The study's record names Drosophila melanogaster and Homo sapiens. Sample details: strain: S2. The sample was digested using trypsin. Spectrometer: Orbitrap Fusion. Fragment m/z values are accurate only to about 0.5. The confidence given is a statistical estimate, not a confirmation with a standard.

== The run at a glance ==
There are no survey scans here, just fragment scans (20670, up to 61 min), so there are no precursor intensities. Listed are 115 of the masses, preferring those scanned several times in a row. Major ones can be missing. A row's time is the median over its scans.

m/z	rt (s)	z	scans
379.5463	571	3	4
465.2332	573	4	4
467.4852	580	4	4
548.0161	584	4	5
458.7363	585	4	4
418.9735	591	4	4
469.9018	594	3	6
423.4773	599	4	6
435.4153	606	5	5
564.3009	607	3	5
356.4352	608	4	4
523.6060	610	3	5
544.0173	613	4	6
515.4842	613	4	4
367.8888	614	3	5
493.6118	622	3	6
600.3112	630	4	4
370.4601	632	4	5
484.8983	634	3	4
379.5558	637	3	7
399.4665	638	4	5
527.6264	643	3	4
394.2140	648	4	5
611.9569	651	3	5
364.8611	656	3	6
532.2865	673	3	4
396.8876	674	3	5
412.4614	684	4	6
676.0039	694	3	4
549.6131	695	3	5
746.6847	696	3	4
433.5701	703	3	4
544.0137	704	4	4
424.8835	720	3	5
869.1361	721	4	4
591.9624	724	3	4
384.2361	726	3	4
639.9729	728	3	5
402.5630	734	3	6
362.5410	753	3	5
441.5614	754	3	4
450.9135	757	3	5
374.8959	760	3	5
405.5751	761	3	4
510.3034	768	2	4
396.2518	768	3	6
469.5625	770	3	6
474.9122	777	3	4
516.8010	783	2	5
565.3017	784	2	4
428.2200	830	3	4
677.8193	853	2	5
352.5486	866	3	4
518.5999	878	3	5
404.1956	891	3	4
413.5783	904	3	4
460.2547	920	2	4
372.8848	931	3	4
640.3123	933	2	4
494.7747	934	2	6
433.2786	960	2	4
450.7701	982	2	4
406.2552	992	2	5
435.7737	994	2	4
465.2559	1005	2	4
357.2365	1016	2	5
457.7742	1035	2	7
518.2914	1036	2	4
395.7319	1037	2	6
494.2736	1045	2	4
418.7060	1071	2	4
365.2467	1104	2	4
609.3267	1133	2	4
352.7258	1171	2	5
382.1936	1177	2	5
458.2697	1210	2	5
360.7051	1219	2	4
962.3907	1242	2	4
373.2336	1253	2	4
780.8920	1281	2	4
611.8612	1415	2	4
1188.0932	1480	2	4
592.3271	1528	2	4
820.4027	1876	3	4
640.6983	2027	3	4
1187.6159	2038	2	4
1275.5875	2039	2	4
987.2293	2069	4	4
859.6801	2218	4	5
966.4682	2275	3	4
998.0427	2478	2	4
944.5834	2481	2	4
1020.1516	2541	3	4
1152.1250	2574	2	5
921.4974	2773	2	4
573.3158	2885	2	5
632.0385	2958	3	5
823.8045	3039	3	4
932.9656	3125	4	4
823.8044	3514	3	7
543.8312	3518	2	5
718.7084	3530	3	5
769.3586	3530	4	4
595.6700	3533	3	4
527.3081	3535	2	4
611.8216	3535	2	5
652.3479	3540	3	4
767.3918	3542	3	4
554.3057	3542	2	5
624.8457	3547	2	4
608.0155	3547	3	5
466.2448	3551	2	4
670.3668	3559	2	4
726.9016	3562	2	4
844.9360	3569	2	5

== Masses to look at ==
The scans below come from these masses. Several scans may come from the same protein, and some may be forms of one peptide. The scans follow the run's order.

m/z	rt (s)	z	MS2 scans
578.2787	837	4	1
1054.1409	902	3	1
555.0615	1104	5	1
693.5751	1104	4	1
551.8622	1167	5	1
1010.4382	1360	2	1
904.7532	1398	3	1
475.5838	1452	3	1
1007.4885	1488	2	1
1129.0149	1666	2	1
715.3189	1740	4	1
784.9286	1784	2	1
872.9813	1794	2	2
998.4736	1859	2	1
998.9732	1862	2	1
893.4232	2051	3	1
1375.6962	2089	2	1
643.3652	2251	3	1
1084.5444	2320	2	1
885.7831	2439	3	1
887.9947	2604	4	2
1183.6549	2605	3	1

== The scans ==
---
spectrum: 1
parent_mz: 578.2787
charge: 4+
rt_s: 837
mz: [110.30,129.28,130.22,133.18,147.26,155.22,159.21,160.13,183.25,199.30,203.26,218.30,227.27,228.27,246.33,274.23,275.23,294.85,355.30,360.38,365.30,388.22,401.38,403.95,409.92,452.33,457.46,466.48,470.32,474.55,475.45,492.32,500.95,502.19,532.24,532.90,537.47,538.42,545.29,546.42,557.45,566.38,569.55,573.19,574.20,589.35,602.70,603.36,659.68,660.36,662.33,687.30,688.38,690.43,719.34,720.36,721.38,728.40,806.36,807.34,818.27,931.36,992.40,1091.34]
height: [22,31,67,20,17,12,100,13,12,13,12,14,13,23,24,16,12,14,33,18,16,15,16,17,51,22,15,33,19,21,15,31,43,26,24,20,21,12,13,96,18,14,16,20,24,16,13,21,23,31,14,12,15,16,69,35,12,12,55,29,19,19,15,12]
Rank 1: LNHNHSDIC[+57.0215]INWSGGLHHAK [very strong, 99%]
Labelled peaks: {"110.30": "imm. H", "129.28": "y1-H2O", "147.26": "y1", "159.21": "imm. W", "183.25": "b3++", "218.30": "y2", "228.27": "b2", "355.30": "y3", "360.38": "y7++", "365.30": "b3", "403.95": "y8++", "409.92": "b7++", "466.48": "b8++", "492.32": "y4", "546.42": "b9++", "569.55": "b15+++", "574.20": "precursor-H2O++++", "602.70": "b10++", "662.33": "y6", "690.43": "y12++", "719.34": "y7", "720.36": "y7 13C", "806.36": "y8", "807.34": "y8 13C", "818.27": "b7", "931.36": "b8", "992.40": "y9", "1091.34": "b9"}

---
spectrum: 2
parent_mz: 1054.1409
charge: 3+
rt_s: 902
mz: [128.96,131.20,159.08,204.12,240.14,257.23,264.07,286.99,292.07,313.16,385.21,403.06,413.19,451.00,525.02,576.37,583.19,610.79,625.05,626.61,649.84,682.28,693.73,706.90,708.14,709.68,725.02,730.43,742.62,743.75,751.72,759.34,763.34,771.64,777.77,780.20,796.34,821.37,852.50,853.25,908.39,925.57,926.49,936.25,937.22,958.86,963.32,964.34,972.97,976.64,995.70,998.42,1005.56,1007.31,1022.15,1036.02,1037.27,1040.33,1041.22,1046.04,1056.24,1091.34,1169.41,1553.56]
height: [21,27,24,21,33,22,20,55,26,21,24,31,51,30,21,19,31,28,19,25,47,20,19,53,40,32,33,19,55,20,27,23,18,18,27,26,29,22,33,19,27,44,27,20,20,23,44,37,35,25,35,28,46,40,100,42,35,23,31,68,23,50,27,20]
Rank 1: SAQYEQQQQQQTASAAN[+0.9840]GAEDENGLVEHK [weak, 45%] / SAQYEQQQQQQTASAANGAEDEN[+0.9840]GLVEHK [very weak, 25%]
Localization is not certain.
Labelled peaks, taking the likeliest candidate: {"128.96": "y1-H2O", "159.08": "b2", "286.99": "b3", "313.16": "y5++", "413.19": "y3", "625.05": "y5", "682.28": "y6", "706.90": "y13++ or b6", "742.62": "y14++", "777.77": "y15++", "796.34": "y7", "821.37": "y16++", "908.39": "y8-NH3", "925.57": "y8", "926.49": "y8 13C", "958.86": "y26+++", "963.32": "b8", "1040.33": "y9", "1091.34": "b9", "1169.41": "y10"}

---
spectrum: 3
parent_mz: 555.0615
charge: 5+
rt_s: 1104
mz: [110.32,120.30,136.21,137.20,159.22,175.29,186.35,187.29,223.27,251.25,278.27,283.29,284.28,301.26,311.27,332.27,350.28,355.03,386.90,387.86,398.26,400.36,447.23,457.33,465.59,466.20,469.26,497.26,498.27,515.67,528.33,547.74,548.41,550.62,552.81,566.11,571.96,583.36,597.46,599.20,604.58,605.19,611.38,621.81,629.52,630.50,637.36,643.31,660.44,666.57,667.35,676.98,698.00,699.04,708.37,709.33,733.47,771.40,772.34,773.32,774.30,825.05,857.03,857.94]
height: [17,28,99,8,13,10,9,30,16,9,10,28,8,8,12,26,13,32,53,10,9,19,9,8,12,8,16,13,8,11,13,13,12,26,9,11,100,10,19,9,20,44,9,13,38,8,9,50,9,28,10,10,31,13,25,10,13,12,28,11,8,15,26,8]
Rank 1: VSYFYNADVGNFHYGAGHPM[+15.9949]KPQR [very strong, 99%]
Labelled peaks: {"110.32": "imm. H", "120.30": "imm. F", "136.21": "imm. Y", "159.22": "a2", "175.29": "y1", "187.29": "b2", "332.27": "b3-H2O", "350.28": "b3", "386.90": "y6++", "400.36": "y3", "497.26": "b4", "528.33": "y4", "571.96": "y15+++", "629.52": "y11++", "643.31": "y17+++", "660.44": "b5", "698.00": "y12++", "771.40": "y13++", "772.34": "y6", "773.32": "y6 13C", "857.03": "y15++"}

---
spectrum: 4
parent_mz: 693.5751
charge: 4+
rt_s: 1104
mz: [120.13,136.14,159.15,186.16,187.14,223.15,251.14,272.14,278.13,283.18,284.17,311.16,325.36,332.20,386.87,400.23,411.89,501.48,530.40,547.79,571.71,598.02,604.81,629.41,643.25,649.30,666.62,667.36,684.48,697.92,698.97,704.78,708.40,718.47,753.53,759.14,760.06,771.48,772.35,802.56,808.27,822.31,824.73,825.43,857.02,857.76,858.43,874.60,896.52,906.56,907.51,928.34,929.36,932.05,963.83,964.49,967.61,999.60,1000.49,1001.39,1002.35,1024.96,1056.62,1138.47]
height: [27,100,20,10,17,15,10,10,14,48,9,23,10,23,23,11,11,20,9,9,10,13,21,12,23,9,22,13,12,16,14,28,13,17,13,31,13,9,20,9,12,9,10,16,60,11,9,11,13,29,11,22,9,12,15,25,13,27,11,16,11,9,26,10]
Same neutral mass as scan 3, at another charge and at about the same time. Shared peaks include that scan's b2, y3, y6, y6++, y11++, y12++, y13++ and y15++.
Rank 1: VSYFYNADVGNFHYGAGHPM[+15.9949]KPQR [very strong, 99%]
Labelled peaks: {"120.13": "imm. F", "136.14": "imm. Y", "159.15": "a2", "187.14": "b2", "332.20": "b3-H2O", "386.87": "y6++", "400.23": "y3", "547.79": "y10++", "604.81": "y16+++", "629.41": "y11++", "697.92": "y12++", "759.14": "y20+++", "771.48": "y13++", "772.35": "y6", "808.27": "y21+++", "857.02": "y15++", "906.56": "y16++", "932.05": "b17++", "963.83": "y17++", "999.60": "y18++", "1056.62": "y19++"}

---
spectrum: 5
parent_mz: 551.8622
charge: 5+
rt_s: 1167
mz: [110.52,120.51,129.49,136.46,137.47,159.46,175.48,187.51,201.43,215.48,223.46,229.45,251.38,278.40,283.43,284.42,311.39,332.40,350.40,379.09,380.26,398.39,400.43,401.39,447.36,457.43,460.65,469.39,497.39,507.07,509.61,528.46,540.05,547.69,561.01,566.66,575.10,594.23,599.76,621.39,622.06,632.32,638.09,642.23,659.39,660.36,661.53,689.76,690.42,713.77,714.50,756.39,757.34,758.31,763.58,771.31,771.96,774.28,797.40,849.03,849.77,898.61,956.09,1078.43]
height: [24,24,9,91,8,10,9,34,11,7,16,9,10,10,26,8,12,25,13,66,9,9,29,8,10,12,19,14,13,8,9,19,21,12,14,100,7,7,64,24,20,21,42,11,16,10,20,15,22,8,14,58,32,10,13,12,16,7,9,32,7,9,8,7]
Against scan 3, the neutral mass is about 16.00 Da lighter. The peaks in common include scan 3's b2, b3, b4, y3 and y4. Shifted by that mass, divided by the ion's charge: that scan's y6 to 756.39, y6++ to 379.09, y11++ to 621.39, y13++ to 763.58, y15++ to 849.03.
Rank 1: VSYFYNADVGNFHYGAGHPMKPQR [very strong, 99%]
Labelled peaks: {"136.46": "imm. Y", "187.51": "b2", "350.40": "b3", "379.09": "y6++", "400.43": "y3", "401.39": "y3 13C", "447.36": "y7++", "460.65": "y12+++", "469.39": "a4", "497.39": "b4", "509.61": "y13+++", "528.46": "y4", "540.05": "y10++", "547.69": "y14+++", "566.66": "y15+++", "599.76": "y16+++", "621.39": "y11++", "638.09": "y17+++", "659.39": "y5", "689.76": "b12++ or y12++", "756.39": "y6", "757.34": "y6 13C", "763.58": "y13++", "774.28": "b6", "849.03": "y15++", "898.61": "y16++", "956.09": "y17++", "1078.43": "y10"}

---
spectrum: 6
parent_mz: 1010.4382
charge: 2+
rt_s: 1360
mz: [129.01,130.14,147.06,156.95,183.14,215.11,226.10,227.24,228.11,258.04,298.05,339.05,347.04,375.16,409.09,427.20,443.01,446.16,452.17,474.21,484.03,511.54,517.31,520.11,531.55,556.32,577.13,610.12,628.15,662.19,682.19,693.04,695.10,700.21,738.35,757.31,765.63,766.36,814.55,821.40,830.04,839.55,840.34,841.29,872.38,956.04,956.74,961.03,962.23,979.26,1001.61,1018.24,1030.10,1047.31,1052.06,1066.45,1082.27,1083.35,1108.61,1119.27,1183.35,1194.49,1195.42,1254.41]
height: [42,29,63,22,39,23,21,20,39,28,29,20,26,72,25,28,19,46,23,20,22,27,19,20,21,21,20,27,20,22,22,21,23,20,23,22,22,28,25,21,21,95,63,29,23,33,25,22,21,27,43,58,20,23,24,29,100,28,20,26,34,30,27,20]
Rank 1: GVAFVEYATPEDC[+57.0215]ESAM[+15.9949]K [very strong, 99%]
Labelled peaks: {"129.01": "a2", "147.06": "y1", "156.95": "b2", "228.11": "b3", "347.04": "y3-H2O or a4", "375.16": "b4", "452.17": "y4", "474.21": "b5", "738.35": "a7", "766.36": "b7", "1001.61": "precursor-H2O++", "1082.27": "y9", "1083.35": "y9 13C", "1183.35": "y10", "1254.41": "y11"}

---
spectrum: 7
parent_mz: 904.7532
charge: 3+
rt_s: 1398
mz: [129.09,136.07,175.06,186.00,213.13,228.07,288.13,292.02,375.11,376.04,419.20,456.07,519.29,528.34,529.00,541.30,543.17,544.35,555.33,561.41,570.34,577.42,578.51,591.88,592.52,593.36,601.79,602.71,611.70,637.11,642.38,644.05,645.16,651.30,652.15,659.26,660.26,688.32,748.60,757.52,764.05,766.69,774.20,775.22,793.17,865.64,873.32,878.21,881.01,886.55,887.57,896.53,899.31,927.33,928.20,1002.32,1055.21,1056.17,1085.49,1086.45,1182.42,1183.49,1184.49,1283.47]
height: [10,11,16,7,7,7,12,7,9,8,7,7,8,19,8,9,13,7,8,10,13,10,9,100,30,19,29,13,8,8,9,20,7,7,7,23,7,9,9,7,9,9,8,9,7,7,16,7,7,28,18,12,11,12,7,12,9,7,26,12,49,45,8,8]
Rank 1: MC[+57.0215]QHSPSVQM[+15.9949]VQTPPDVDLEELR [very strong, 99%]
Labelled peaks: {"175.06": "y1", "288.13": "y2", "292.02": "b2", "528.34": "b9++", "543.17": "y9++", "591.88": "y10++", "601.79": "b10++", "642.38": "y11++ or b11-H2O++", "644.05": "b5", "645.16": "b5 13C", "651.30": "b11++", "659.26": "y5", "660.26": "y5 13C", "774.20": "y6", "873.32": "y7", "927.33": "b8", "928.20": "b8 13C", "1055.21": "b9", "1056.17": "b9 13C", "1085.49": "y9", "1086.45": "y9 13C", "1182.42": "y10", "1183.49": "y10 13C", "1283.47": "y11 or b11-H2O"}

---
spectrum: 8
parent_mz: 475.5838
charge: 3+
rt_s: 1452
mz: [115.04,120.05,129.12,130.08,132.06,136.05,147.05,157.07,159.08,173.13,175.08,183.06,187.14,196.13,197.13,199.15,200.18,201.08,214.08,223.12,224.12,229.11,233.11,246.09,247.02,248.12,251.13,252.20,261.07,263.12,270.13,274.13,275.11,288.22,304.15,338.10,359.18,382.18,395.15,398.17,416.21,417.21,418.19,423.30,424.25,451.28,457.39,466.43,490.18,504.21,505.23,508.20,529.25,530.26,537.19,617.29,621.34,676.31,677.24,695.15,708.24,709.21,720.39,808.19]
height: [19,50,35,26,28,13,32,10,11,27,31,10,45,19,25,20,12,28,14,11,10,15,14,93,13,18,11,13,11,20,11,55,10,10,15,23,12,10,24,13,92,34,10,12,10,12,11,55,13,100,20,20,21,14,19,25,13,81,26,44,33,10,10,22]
Rank 1: AEHIEDLLSLER [very strong, 99%]
Labelled peaks: {"157.07": "y1-H2O", "175.08": "y1", "183.06": "b2-H2O", "201.08": "b2", "304.15": "y2", "338.10": "b3", "417.21": "y3", "418.19": "y3 13C", "423.30": "y7++", "504.21": "y4", "505.23": "y4 13C", "617.29": "y5", "695.15": "b6"}

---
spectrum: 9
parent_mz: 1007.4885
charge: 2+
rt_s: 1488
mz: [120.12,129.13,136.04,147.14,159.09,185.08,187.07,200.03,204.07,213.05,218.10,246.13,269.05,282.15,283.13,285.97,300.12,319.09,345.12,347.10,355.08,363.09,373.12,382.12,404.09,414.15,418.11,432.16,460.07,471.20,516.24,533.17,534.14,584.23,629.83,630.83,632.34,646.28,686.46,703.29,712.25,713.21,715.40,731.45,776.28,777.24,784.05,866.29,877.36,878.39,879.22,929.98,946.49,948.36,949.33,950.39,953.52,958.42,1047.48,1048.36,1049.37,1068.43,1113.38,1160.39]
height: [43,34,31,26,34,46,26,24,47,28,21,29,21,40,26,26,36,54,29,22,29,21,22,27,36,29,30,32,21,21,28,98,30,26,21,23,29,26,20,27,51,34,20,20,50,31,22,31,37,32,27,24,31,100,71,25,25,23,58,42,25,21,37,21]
Rank 1: IVSVGC[+57.0215]GEVC[+57.0215]SYAVTIDGK [very strong, 99%]
Labelled peaks: {"136.04": "imm. Y", "147.14": "y1", "185.08": "a2", "187.07": "y2-NH3", "204.07": "y2", "213.05": "b2", "282.15": "b3-H2O", "300.12": "b3", "319.09": "y3", "414.15": "y4-H2O", "432.16": "y4", "516.24": "y5-NH3", "533.17": "y5", "534.14": "y5 13C", "632.34": "y6", "703.29": "y7", "866.29": "y8", "953.52": "y9", "1113.38": "y10"}

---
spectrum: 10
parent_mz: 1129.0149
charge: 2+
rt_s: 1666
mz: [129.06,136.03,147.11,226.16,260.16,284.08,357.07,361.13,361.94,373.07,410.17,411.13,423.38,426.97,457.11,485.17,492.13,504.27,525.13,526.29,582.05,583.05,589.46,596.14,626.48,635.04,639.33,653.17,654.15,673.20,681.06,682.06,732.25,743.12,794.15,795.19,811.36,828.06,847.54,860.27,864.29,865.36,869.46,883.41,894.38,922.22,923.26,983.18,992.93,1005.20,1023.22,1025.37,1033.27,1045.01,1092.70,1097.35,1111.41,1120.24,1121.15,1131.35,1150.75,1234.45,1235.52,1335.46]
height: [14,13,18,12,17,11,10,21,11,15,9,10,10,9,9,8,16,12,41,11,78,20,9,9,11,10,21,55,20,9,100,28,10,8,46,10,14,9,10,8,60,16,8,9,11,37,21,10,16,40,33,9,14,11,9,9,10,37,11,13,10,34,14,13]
Rank 1: C[+39.9949]EHDGVLQTPSGEPQFMTIK [moderate, 75%]
Labelled peaks: {"129.06": "y1-H2O", "147.11": "y1", "260.16": "y2", "361.13": "y3", "492.13": "y4", "525.13": "b4", "526.29": "b4 13C", "582.05": "b5", "583.05": "b5 13C", "639.33": "y5", "653.17": "a6", "681.06": "b6", "682.06": "b6 13C", "732.25": "y13++", "794.15": "b7", "795.19": "b7 13C", "864.29": "y7", "865.36": "y7 13C", "883.41": "b16++", "922.22": "b8", "923.26": "b8 13C", "992.93": "y18++", "1005.20": "b9-H2O", "1023.22": "b9", "1234.45": "y11", "1235.52": "y11 13C", "1335.46": "y12"}

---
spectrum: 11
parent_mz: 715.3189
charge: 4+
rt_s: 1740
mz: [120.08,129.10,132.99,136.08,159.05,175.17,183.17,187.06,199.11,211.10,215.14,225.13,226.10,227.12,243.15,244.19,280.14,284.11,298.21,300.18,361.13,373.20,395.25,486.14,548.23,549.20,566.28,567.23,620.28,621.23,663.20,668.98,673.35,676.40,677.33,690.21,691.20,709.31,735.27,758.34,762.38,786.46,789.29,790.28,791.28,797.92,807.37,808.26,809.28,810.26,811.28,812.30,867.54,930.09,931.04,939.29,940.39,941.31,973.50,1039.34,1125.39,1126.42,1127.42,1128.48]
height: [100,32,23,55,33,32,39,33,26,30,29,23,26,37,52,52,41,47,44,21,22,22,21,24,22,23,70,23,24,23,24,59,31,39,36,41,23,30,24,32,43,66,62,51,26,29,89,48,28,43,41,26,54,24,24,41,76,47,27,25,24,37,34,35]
Rank 1: YTGEPAGYC[+57.0215]FVNFISDDHALDAMHK [strong, 90%]
Labelled peaks: {"120.08": "imm. F", "129.10": "y1-H2O", "136.08": "imm. Y", "226.10": "b4++", "284.11": "y2", "486.14": "y4", "548.23": "b5", "620.28": "y11++", "676.40": "b7", "807.37": "y14++", "810.26": "b14++"}

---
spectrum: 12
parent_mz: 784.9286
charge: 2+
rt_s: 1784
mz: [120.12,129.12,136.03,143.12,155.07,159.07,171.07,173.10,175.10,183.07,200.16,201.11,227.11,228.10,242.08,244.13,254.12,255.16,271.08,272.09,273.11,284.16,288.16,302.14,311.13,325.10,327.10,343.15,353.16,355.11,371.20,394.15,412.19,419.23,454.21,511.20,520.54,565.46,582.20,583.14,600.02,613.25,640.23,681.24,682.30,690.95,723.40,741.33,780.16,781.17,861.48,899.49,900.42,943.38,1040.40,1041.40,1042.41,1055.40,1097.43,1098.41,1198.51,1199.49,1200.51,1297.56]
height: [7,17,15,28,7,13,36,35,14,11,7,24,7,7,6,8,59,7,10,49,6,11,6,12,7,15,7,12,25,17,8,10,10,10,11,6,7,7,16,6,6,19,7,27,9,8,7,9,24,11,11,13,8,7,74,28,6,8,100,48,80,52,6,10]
Rank 1: AVTVTGPYVVYMLR [very strong, 99%]
Labelled peaks: {"136.03": "imm. Y", "143.12": "a2", "171.07": "b2", "175.10": "y1", "244.13": "a3", "254.12": "b3-H2O", "271.08": "y2-NH3", "272.09": "b3", "288.16": "y2", "343.15": "a4", "353.16": "b4-H2O", "371.20": "b4", "419.23": "y3", "454.21": "b5-H2O", "511.20": "b6-H2O", "582.20": "y4", "583.14": "y4 13C", "640.23": "y11-H2O++", "681.24": "y5", "682.30": "y5 13C", "690.95": "y12-H2O++", "943.38": "y7", "1040.40": "y8", "1041.40": "y8 13C", "1097.43": "y9", "1098.41": "y9 13C", "1198.51": "y10", "1199.49": "y10 13C", "1297.56": "y11"}

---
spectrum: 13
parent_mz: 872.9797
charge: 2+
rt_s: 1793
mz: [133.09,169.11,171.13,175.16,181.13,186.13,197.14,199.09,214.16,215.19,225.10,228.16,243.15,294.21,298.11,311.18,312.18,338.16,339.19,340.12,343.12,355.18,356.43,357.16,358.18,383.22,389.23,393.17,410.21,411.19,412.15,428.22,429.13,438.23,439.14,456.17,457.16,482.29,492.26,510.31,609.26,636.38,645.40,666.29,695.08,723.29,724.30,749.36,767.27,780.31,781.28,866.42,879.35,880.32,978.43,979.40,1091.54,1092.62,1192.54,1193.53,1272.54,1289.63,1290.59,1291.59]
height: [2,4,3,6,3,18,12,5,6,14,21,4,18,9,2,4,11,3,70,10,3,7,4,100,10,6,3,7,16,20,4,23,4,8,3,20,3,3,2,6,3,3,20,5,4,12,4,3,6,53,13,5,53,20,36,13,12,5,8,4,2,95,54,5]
Rank 1: ELNVPTLVVGGGGYTLR [very strong, 99%]
Labelled peaks: {"175.16": "y1", "215.19": "a2", "225.10": "b2-H2O", "243.15": "b2", "339.19": "b3-H2O", "357.16": "b3", "358.18": "b3 13C", "389.23": "y3", "428.22": "a4", "438.23": "b4-H2O", "456.17": "b4", "457.16": "b4 13C", "609.26": "y5", "645.40": "y13++", "666.29": "y6", "723.29": "y7", "724.30": "y7 13C", "749.36": "b7-H2O", "767.27": "b7", "780.31": "y8", "781.28": "y8 13C", "866.42": "b8", "879.35": "y9", "880.32": "y9 13C", "978.43": "y10", "979.40": "y10 13C", "1091.54": "y11", "1092.62": "y11 13C", "1192.54": "y12", "1193.53": "b13", "1272.54": "y13-NH3", "1289.63": "y13", "1290.59": "y13 13C"}

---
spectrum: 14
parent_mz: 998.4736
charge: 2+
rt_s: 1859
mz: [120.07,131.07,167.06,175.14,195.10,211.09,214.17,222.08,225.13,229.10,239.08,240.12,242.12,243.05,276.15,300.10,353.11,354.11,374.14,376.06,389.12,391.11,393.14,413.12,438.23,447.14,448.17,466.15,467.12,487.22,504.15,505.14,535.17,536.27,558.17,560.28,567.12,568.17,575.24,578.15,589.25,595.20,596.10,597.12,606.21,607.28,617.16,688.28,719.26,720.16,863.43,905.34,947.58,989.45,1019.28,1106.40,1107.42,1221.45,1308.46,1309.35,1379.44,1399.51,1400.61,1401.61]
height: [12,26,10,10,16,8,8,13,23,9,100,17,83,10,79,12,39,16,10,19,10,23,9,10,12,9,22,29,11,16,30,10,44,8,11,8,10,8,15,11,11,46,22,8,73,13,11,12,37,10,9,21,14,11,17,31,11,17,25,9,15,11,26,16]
Rank 1: IQFDLASDSNWLASGDTR [very strong, 99%]
Labelled peaks: {"120.07": "imm. F", "175.14": "y1", "214.17": "a2", "225.13": "b2-NH3", "242.12": "b2", "276.15": "y2", "374.14": "y3-NH3", "389.12": "b3", "391.11": "y3", "448.17": "y4", "487.22": "b4-NH3", "504.15": "b4", "505.14": "b4 13C", "535.17": "y5", "536.27": "y5 13C", "589.25": "a5", "606.21": "y6", "607.28": "y6 13C", "617.16": "b5", "688.28": "b6", "719.26": "y7", "720.16": "y7 13C", "905.34": "y8", "989.45": "precursor-H2O++", "1019.28": "y9", "1106.40": "y10", "1107.42": "y10 13C", "1221.45": "y11", "1308.46": "y12", "1309.35": "y12 13C", "1379.44": "y13"}

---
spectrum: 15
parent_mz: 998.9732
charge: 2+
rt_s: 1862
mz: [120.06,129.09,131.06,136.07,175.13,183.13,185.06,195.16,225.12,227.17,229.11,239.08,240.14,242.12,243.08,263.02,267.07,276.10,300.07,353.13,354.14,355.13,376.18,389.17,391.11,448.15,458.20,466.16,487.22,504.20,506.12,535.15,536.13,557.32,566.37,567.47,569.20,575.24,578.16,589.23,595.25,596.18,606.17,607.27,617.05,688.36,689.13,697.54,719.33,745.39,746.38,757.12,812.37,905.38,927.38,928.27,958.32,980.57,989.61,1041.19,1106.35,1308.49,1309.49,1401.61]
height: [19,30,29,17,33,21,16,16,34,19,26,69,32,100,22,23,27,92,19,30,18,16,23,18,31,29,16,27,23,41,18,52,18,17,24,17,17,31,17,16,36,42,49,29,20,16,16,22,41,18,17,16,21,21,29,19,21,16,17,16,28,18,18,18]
Rank 1: IQFDLASDSNWLASGDTR via the M+1 peak [very strong, 99%]
Labelled peaks: {"120.06": "imm. F", "175.13": "y1", "225.12": "b2-NH3", "242.12": "b2", "276.10": "y2", "389.17": "b3", "391.11": "y3", "448.15": "y4", "487.22": "b4-NH3", "504.20": "b4", "535.15": "y5", "536.13": "y5 13C", "589.23": "a5 or y6-NH3", "606.17": "y6", "688.36": "b6", "719.33": "y7", "905.38": "y8", "989.61": "precursor-H2O++", "1106.35": "y10", "1308.49": "y12"}

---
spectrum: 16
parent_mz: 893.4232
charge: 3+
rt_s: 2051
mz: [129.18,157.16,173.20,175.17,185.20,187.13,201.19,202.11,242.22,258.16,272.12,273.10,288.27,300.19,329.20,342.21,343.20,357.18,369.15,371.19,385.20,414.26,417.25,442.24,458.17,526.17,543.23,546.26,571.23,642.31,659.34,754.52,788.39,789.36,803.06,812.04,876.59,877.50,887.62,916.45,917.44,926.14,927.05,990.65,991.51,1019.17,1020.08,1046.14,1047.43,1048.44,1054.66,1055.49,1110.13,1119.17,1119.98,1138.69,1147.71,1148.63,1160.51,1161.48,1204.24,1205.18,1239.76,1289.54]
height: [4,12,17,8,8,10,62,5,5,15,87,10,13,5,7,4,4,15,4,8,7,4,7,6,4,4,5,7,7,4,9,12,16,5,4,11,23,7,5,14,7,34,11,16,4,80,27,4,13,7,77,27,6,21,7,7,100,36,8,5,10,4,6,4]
Rank 1: AEALGEAGEVEDSMELMKEIEELR [very strong, 99%]
Labelled peaks: {"157.16": "y1-H2O", "173.20": "a2", "175.17": "y1", "201.19": "b2", "272.12": "b3", "288.27": "y2", "357.18": "a4", "385.20": "b4", "414.26": "a5", "417.25": "y3", "442.24": "b5", "543.23": "a6", "546.26": "y4", "571.23": "b6", "659.34": "y5", "754.52": "y12++", "788.39": "y6", "789.36": "y6 13C", "812.04": "y13++", "876.59": "y14++", "887.62": "precursor-H2O+++", "916.45": "y7", "917.44": "y7 13C", "926.14": "y15++", "990.65": "y16++", "1019.17": "y17++", "1047.43": "y8", "1048.44": "y8 13C", "1054.66": "y18++", "1110.13": "y19-H2O++", "1119.17": "y19++", "1138.69": "y20-H2O++", "1147.71": "y20++", "1160.51": "y9", "1161.48": "y9 13C", "1204.24": "y21++", "1239.76": "y22++", "1289.54": "y10"}

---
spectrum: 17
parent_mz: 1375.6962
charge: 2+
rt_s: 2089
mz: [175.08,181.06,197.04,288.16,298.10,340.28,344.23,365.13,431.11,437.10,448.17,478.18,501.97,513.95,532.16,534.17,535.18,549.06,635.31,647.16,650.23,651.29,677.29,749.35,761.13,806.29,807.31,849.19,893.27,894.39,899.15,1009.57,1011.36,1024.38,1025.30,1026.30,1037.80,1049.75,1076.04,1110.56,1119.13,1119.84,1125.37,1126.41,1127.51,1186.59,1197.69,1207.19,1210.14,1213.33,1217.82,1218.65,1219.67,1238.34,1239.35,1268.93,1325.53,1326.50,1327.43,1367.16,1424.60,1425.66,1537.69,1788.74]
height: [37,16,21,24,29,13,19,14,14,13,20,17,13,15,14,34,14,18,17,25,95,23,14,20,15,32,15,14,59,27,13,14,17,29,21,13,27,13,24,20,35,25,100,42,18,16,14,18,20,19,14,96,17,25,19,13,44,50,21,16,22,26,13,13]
Rank 1: LTTPTYGDLNHLVSLTMSGVTTC[+57.0215]LR [very strong, 99%]
Labelled peaks: {"175.08": "y1", "197.04": "b2-H2O", "288.16": "y2 or a3", "298.10": "b3-H2O", "431.11": "y3-NH3", "448.17": "y3", "513.95": "b5", "532.16": "y4-NH3", "549.06": "y4", "650.23": "y5", "651.29": "y5 13C", "677.29": "b6", "749.35": "y6", "806.29": "y7", "807.31": "y7 13C", "849.19": "b8", "893.27": "y8", "894.39": "y8 13C", "1024.38": "y9", "1025.30": "y9 13C", "1037.80": "y19++", "1119.13": "y20++", "1125.37": "y10", "1126.41": "y10 13C", "1213.33": "b11", "1238.34": "y11", "1239.35": "y11 13C", "1325.53": "y12", "1326.50": "b12", "1327.43": "b12 13C", "1424.60": "y13", "1425.66": "b13", "1537.69": "y14", "1788.74": "y16"}

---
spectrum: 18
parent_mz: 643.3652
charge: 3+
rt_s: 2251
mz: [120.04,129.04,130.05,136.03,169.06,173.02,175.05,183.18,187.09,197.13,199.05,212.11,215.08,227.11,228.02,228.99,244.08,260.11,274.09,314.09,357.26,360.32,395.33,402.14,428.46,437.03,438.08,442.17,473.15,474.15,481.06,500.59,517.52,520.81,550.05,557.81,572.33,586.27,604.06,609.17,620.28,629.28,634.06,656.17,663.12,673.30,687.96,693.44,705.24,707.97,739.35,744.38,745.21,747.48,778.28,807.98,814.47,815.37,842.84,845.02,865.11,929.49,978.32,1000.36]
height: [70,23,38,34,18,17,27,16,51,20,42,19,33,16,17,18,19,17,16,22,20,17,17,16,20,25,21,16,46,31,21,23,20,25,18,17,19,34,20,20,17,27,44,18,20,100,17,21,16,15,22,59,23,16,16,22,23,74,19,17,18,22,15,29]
Rank 1: TLVQTTIDQLAASLAQVR [very strong, 99%]
Labelled peaks: {"175.05": "y1", "187.09": "a2", "215.08": "b2", "274.09": "y2", "314.09": "b3", "402.14": "y3", "442.17": "b4", "473.15": "y4", "500.59": "b9++", "586.27": "y5", "673.30": "y6", "693.44": "y13++", "739.35": "b7-H2O", "744.38": "y7", "745.21": "y7 13C", "807.98": "y15++", "815.37": "y8", "1000.36": "b9"}

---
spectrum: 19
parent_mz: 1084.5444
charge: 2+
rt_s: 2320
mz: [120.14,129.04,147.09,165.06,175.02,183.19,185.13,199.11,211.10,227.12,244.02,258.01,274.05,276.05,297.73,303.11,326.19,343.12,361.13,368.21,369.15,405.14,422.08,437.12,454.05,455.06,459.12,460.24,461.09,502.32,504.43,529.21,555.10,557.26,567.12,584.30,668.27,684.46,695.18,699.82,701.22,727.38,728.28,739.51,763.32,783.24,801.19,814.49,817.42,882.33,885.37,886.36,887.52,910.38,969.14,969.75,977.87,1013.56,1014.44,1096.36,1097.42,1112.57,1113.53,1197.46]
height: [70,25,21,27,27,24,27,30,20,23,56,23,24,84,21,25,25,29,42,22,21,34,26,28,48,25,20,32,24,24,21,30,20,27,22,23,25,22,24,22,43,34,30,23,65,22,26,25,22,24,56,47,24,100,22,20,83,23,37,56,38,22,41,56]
Rank 1: FQEPIDQLTWFTTTVWR [very strong, 99%]
Labelled peaks: {"175.02": "y1", "258.01": "b2-H2O", "276.05": "b2", "343.12": "y2-H2O", "361.13": "y2", "405.14": "b3", "460.24": "y3", "763.32": "y6", "882.33": "y14++", "910.38": "y7", "1096.36": "y8", "1097.42": "y8 13C", "1197.46": "y9"}

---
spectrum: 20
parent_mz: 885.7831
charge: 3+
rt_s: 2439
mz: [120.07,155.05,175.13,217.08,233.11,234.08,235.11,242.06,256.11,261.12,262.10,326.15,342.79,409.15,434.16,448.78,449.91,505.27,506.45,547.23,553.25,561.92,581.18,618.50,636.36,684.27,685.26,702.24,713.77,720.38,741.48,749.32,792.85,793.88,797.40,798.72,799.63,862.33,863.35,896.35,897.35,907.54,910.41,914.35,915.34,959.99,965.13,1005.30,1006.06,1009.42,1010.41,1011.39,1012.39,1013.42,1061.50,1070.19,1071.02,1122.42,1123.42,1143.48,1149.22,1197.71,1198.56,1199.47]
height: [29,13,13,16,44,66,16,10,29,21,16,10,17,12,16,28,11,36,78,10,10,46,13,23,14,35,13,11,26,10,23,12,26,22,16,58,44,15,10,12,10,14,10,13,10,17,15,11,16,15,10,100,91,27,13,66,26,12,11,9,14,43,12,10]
Rank 1: NFPGTPLDNIFTAAGNDLIHLMQR [very strong, 99%]
Labelled peaks: {"120.07": "imm. F", "175.13": "y1", "234.08": "a2", "342.79": "y5++", "434.16": "y3", "547.23": "y4", "684.27": "y5", "685.26": "y5 13C", "720.38": "y13++", "797.40": "y6", "798.72": "y22+++", "907.54": "y16++", "910.41": "y7", "965.13": "y17++", "1070.19": "y19++", "1149.22": "y21++", "1197.71": "y22++"}

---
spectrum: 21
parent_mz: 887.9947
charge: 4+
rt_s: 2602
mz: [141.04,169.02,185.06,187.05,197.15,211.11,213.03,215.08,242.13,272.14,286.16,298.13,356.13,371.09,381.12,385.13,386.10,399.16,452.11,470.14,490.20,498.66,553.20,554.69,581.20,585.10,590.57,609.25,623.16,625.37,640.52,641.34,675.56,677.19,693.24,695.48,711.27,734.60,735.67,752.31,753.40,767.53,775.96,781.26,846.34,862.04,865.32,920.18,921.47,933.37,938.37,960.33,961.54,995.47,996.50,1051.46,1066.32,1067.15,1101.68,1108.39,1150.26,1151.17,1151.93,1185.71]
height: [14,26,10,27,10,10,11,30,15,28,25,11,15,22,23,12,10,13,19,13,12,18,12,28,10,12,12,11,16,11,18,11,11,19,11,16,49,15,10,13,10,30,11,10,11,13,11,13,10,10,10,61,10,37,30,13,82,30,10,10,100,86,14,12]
Rank 1: TLALALQQVGLAAPAPDPVTAAIISDWLETHIPR [very strong, 99%]
Labelled peaks: {"187.05": "a2", "197.15": "b2-H2O", "215.08": "b2", "272.14": "y2", "286.16": "b3", "381.12": "b4-H2O", "385.13": "y3", "399.16": "b4", "452.11": "b5-H2O", "470.14": "b5", "623.16": "y5", "640.52": "y17+++", "711.27": "b7 or y19+++", "752.31": "y6", "767.53": "y21+++", "775.96": "y13++", "862.04": "y15++", "865.32": "y7", "921.47": "b9-NH3", "938.37": "b9", "960.33": "y17++", "995.47": "b10", "996.50": "b10 13C", "1051.46": "y8", "1066.32": "y19++", "1101.68": "y20++", "1150.26": "y21++", "1185.71": "y22++"}

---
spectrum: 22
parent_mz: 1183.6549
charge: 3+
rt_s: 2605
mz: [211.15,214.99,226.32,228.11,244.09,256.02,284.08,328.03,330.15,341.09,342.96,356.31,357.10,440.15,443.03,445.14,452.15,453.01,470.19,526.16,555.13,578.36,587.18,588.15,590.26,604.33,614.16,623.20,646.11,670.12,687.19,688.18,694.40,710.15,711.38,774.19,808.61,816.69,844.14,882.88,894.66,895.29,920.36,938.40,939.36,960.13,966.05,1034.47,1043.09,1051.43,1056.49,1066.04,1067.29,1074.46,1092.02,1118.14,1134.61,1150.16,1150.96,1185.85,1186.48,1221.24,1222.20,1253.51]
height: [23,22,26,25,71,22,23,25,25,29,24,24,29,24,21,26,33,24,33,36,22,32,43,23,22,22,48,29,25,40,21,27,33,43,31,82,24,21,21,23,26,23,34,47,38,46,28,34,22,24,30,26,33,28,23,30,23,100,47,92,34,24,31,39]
Same neutral mass as scan 21, at another charge and at about the same time. The peaks in common include that scan's b2, b5, b9, y5, y8, y17++, y19++ and y22++.
Rank 1: TLALALQQVGLAAPAPDPVTAAIISDWLETHIPR [strong, 90%]
Labelled peaks: {"214.99": "b2", "356.31": "b7++", "452.15": "b5-H2O", "470.19": "b5", "526.16": "y8++", "623.20": "y5", "938.40": "b9", "960.13": "y17++", "1051.43": "y8", "1066.04": "y19++", "1092.02": "b23++", "1150.16": "y21++ or y33+++", "1185.85": "y22++", "1221.24": "y23++", "1253.51": "y10"}

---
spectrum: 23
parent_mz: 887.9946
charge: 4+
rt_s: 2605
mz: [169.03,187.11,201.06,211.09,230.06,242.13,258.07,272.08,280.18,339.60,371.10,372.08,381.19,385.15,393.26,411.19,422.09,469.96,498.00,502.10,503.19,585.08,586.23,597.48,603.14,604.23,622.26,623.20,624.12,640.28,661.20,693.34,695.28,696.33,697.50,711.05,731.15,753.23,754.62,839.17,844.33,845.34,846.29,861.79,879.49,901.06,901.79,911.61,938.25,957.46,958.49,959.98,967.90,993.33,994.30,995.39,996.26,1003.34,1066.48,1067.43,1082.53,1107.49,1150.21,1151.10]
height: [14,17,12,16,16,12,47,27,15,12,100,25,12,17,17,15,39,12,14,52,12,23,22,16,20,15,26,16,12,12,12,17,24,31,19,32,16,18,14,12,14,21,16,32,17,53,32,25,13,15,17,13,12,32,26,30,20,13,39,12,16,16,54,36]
Same precursor as scan 21 and at about the same time. Shared peaks include that scan's b9, b10, y2, y3, y15++, y17++, y19++ and y21++.
Rank 1: TLALALQQVGLAAPAPDPVTAAIISDWLETHIPR [strong, 90%]
Labelled peaks: {"187.11": "a2", "258.07": "a3", "272.08": "y2", "381.19": "b4-H2O", "385.15": "y3", "469.96": "b5 or b9++", "693.34": "b7-H2O", "711.05": "y19+++ or b7", "839.17": "b8", "861.79": "y15++", "911.61": "y16++", "938.25": "b9", "959.98": "y17++", "995.39": "b10", "996.26": "b10 13C", "1066.48": "y19++", "1150.21": "y21++"}

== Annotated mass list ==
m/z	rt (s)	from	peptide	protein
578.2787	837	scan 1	LNHNHSDIC[+57.0215]INWSGGLHHAK	HDAC3
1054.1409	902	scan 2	SAQYEQQQQQQTASAAN[+0.9840]GAEDENGLVEHK (only a guess)	Secp43, if the peptide is right
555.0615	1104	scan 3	VSYFYNADVGNFHYGAGHPM[+15.9949]KPQR	HDAC3
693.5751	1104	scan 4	VSYFYNADVGNFHYGAGHPM[+15.9949]KPQR	HDAC3
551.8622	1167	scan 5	VSYFYNADVGNFHYGAGHPMKPQR	HDAC3
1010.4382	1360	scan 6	GVAFVEYATPEDC[+57.0215]ESAM[+15.9949]K	RnpS1
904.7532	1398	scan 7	MC[+57.0215]QHSPSVQM[+15.9949]VQTPPDVDLEELR	HDAC3
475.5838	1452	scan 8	AEHIEDLLSLER	Brms1
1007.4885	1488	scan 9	IVSVGC[+57.0215]GEVC[+57.0215]SYAVTIDGK	Rcc1
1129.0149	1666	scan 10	C[+39.9949]EHDGVLQTPSGEPQFMTIK (uncertain)	eIF3d1, if the peptide is right
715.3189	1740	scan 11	YTGEPAGYC[+57.0215]FVNFISDDHALDAMHK	Secp43
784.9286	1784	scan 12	AVTVTGPYVVYMLR	Brms1
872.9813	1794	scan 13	ELNVPTLVVGGGGYTLR	HDAC3
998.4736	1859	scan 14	IQFDLASDSNWLASGDTR	WDR79
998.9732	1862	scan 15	IQFDLASDSNWLASGDTR via the M+1 peak	WDR79
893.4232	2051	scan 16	AEALGEAGEVEDSMELMKEIEELR	Alsin2
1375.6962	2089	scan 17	LTTPTYGDLNHLVSLTMSGVTTC[+57.0215]LR	betaTub56D
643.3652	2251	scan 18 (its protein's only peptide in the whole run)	TLVQTTIDQLAASLAQVR	Msp300 (rests on one peptide)
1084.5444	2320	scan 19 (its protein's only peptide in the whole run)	FQEPIDQLTWFTTTVWR	IP20969p (B3DNG4) (rests on one peptide)
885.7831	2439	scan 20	NFPGTPLDNIFTAAGNDLIHLMQR	Cdk7
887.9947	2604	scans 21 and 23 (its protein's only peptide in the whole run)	TLALALQQVGLAAPAPDPVTAAIISDWLETHIPR	Liprin-beta (rests on one peptide)
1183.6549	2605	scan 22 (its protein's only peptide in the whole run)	TLALALQQVGLAAPAPDPVTAAIISDWLETHIPR	Liprin-beta (rests on one peptide)

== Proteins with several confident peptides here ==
- Scans 1, 3, 4, 5, 7 and 13: 4 peptides of Histone deacetylase (HDAC3, Q9VNC2). These scans cover residues 6-29, 123-142, 290-306 and 373-395 of its 438 residues.
- Scans 8 and 12: 2 peptides of BRMS1 transcriptional repressor (Brms1, Q9VYI2). These scans cover residues 57-68 and 197-210 of its 259 residues.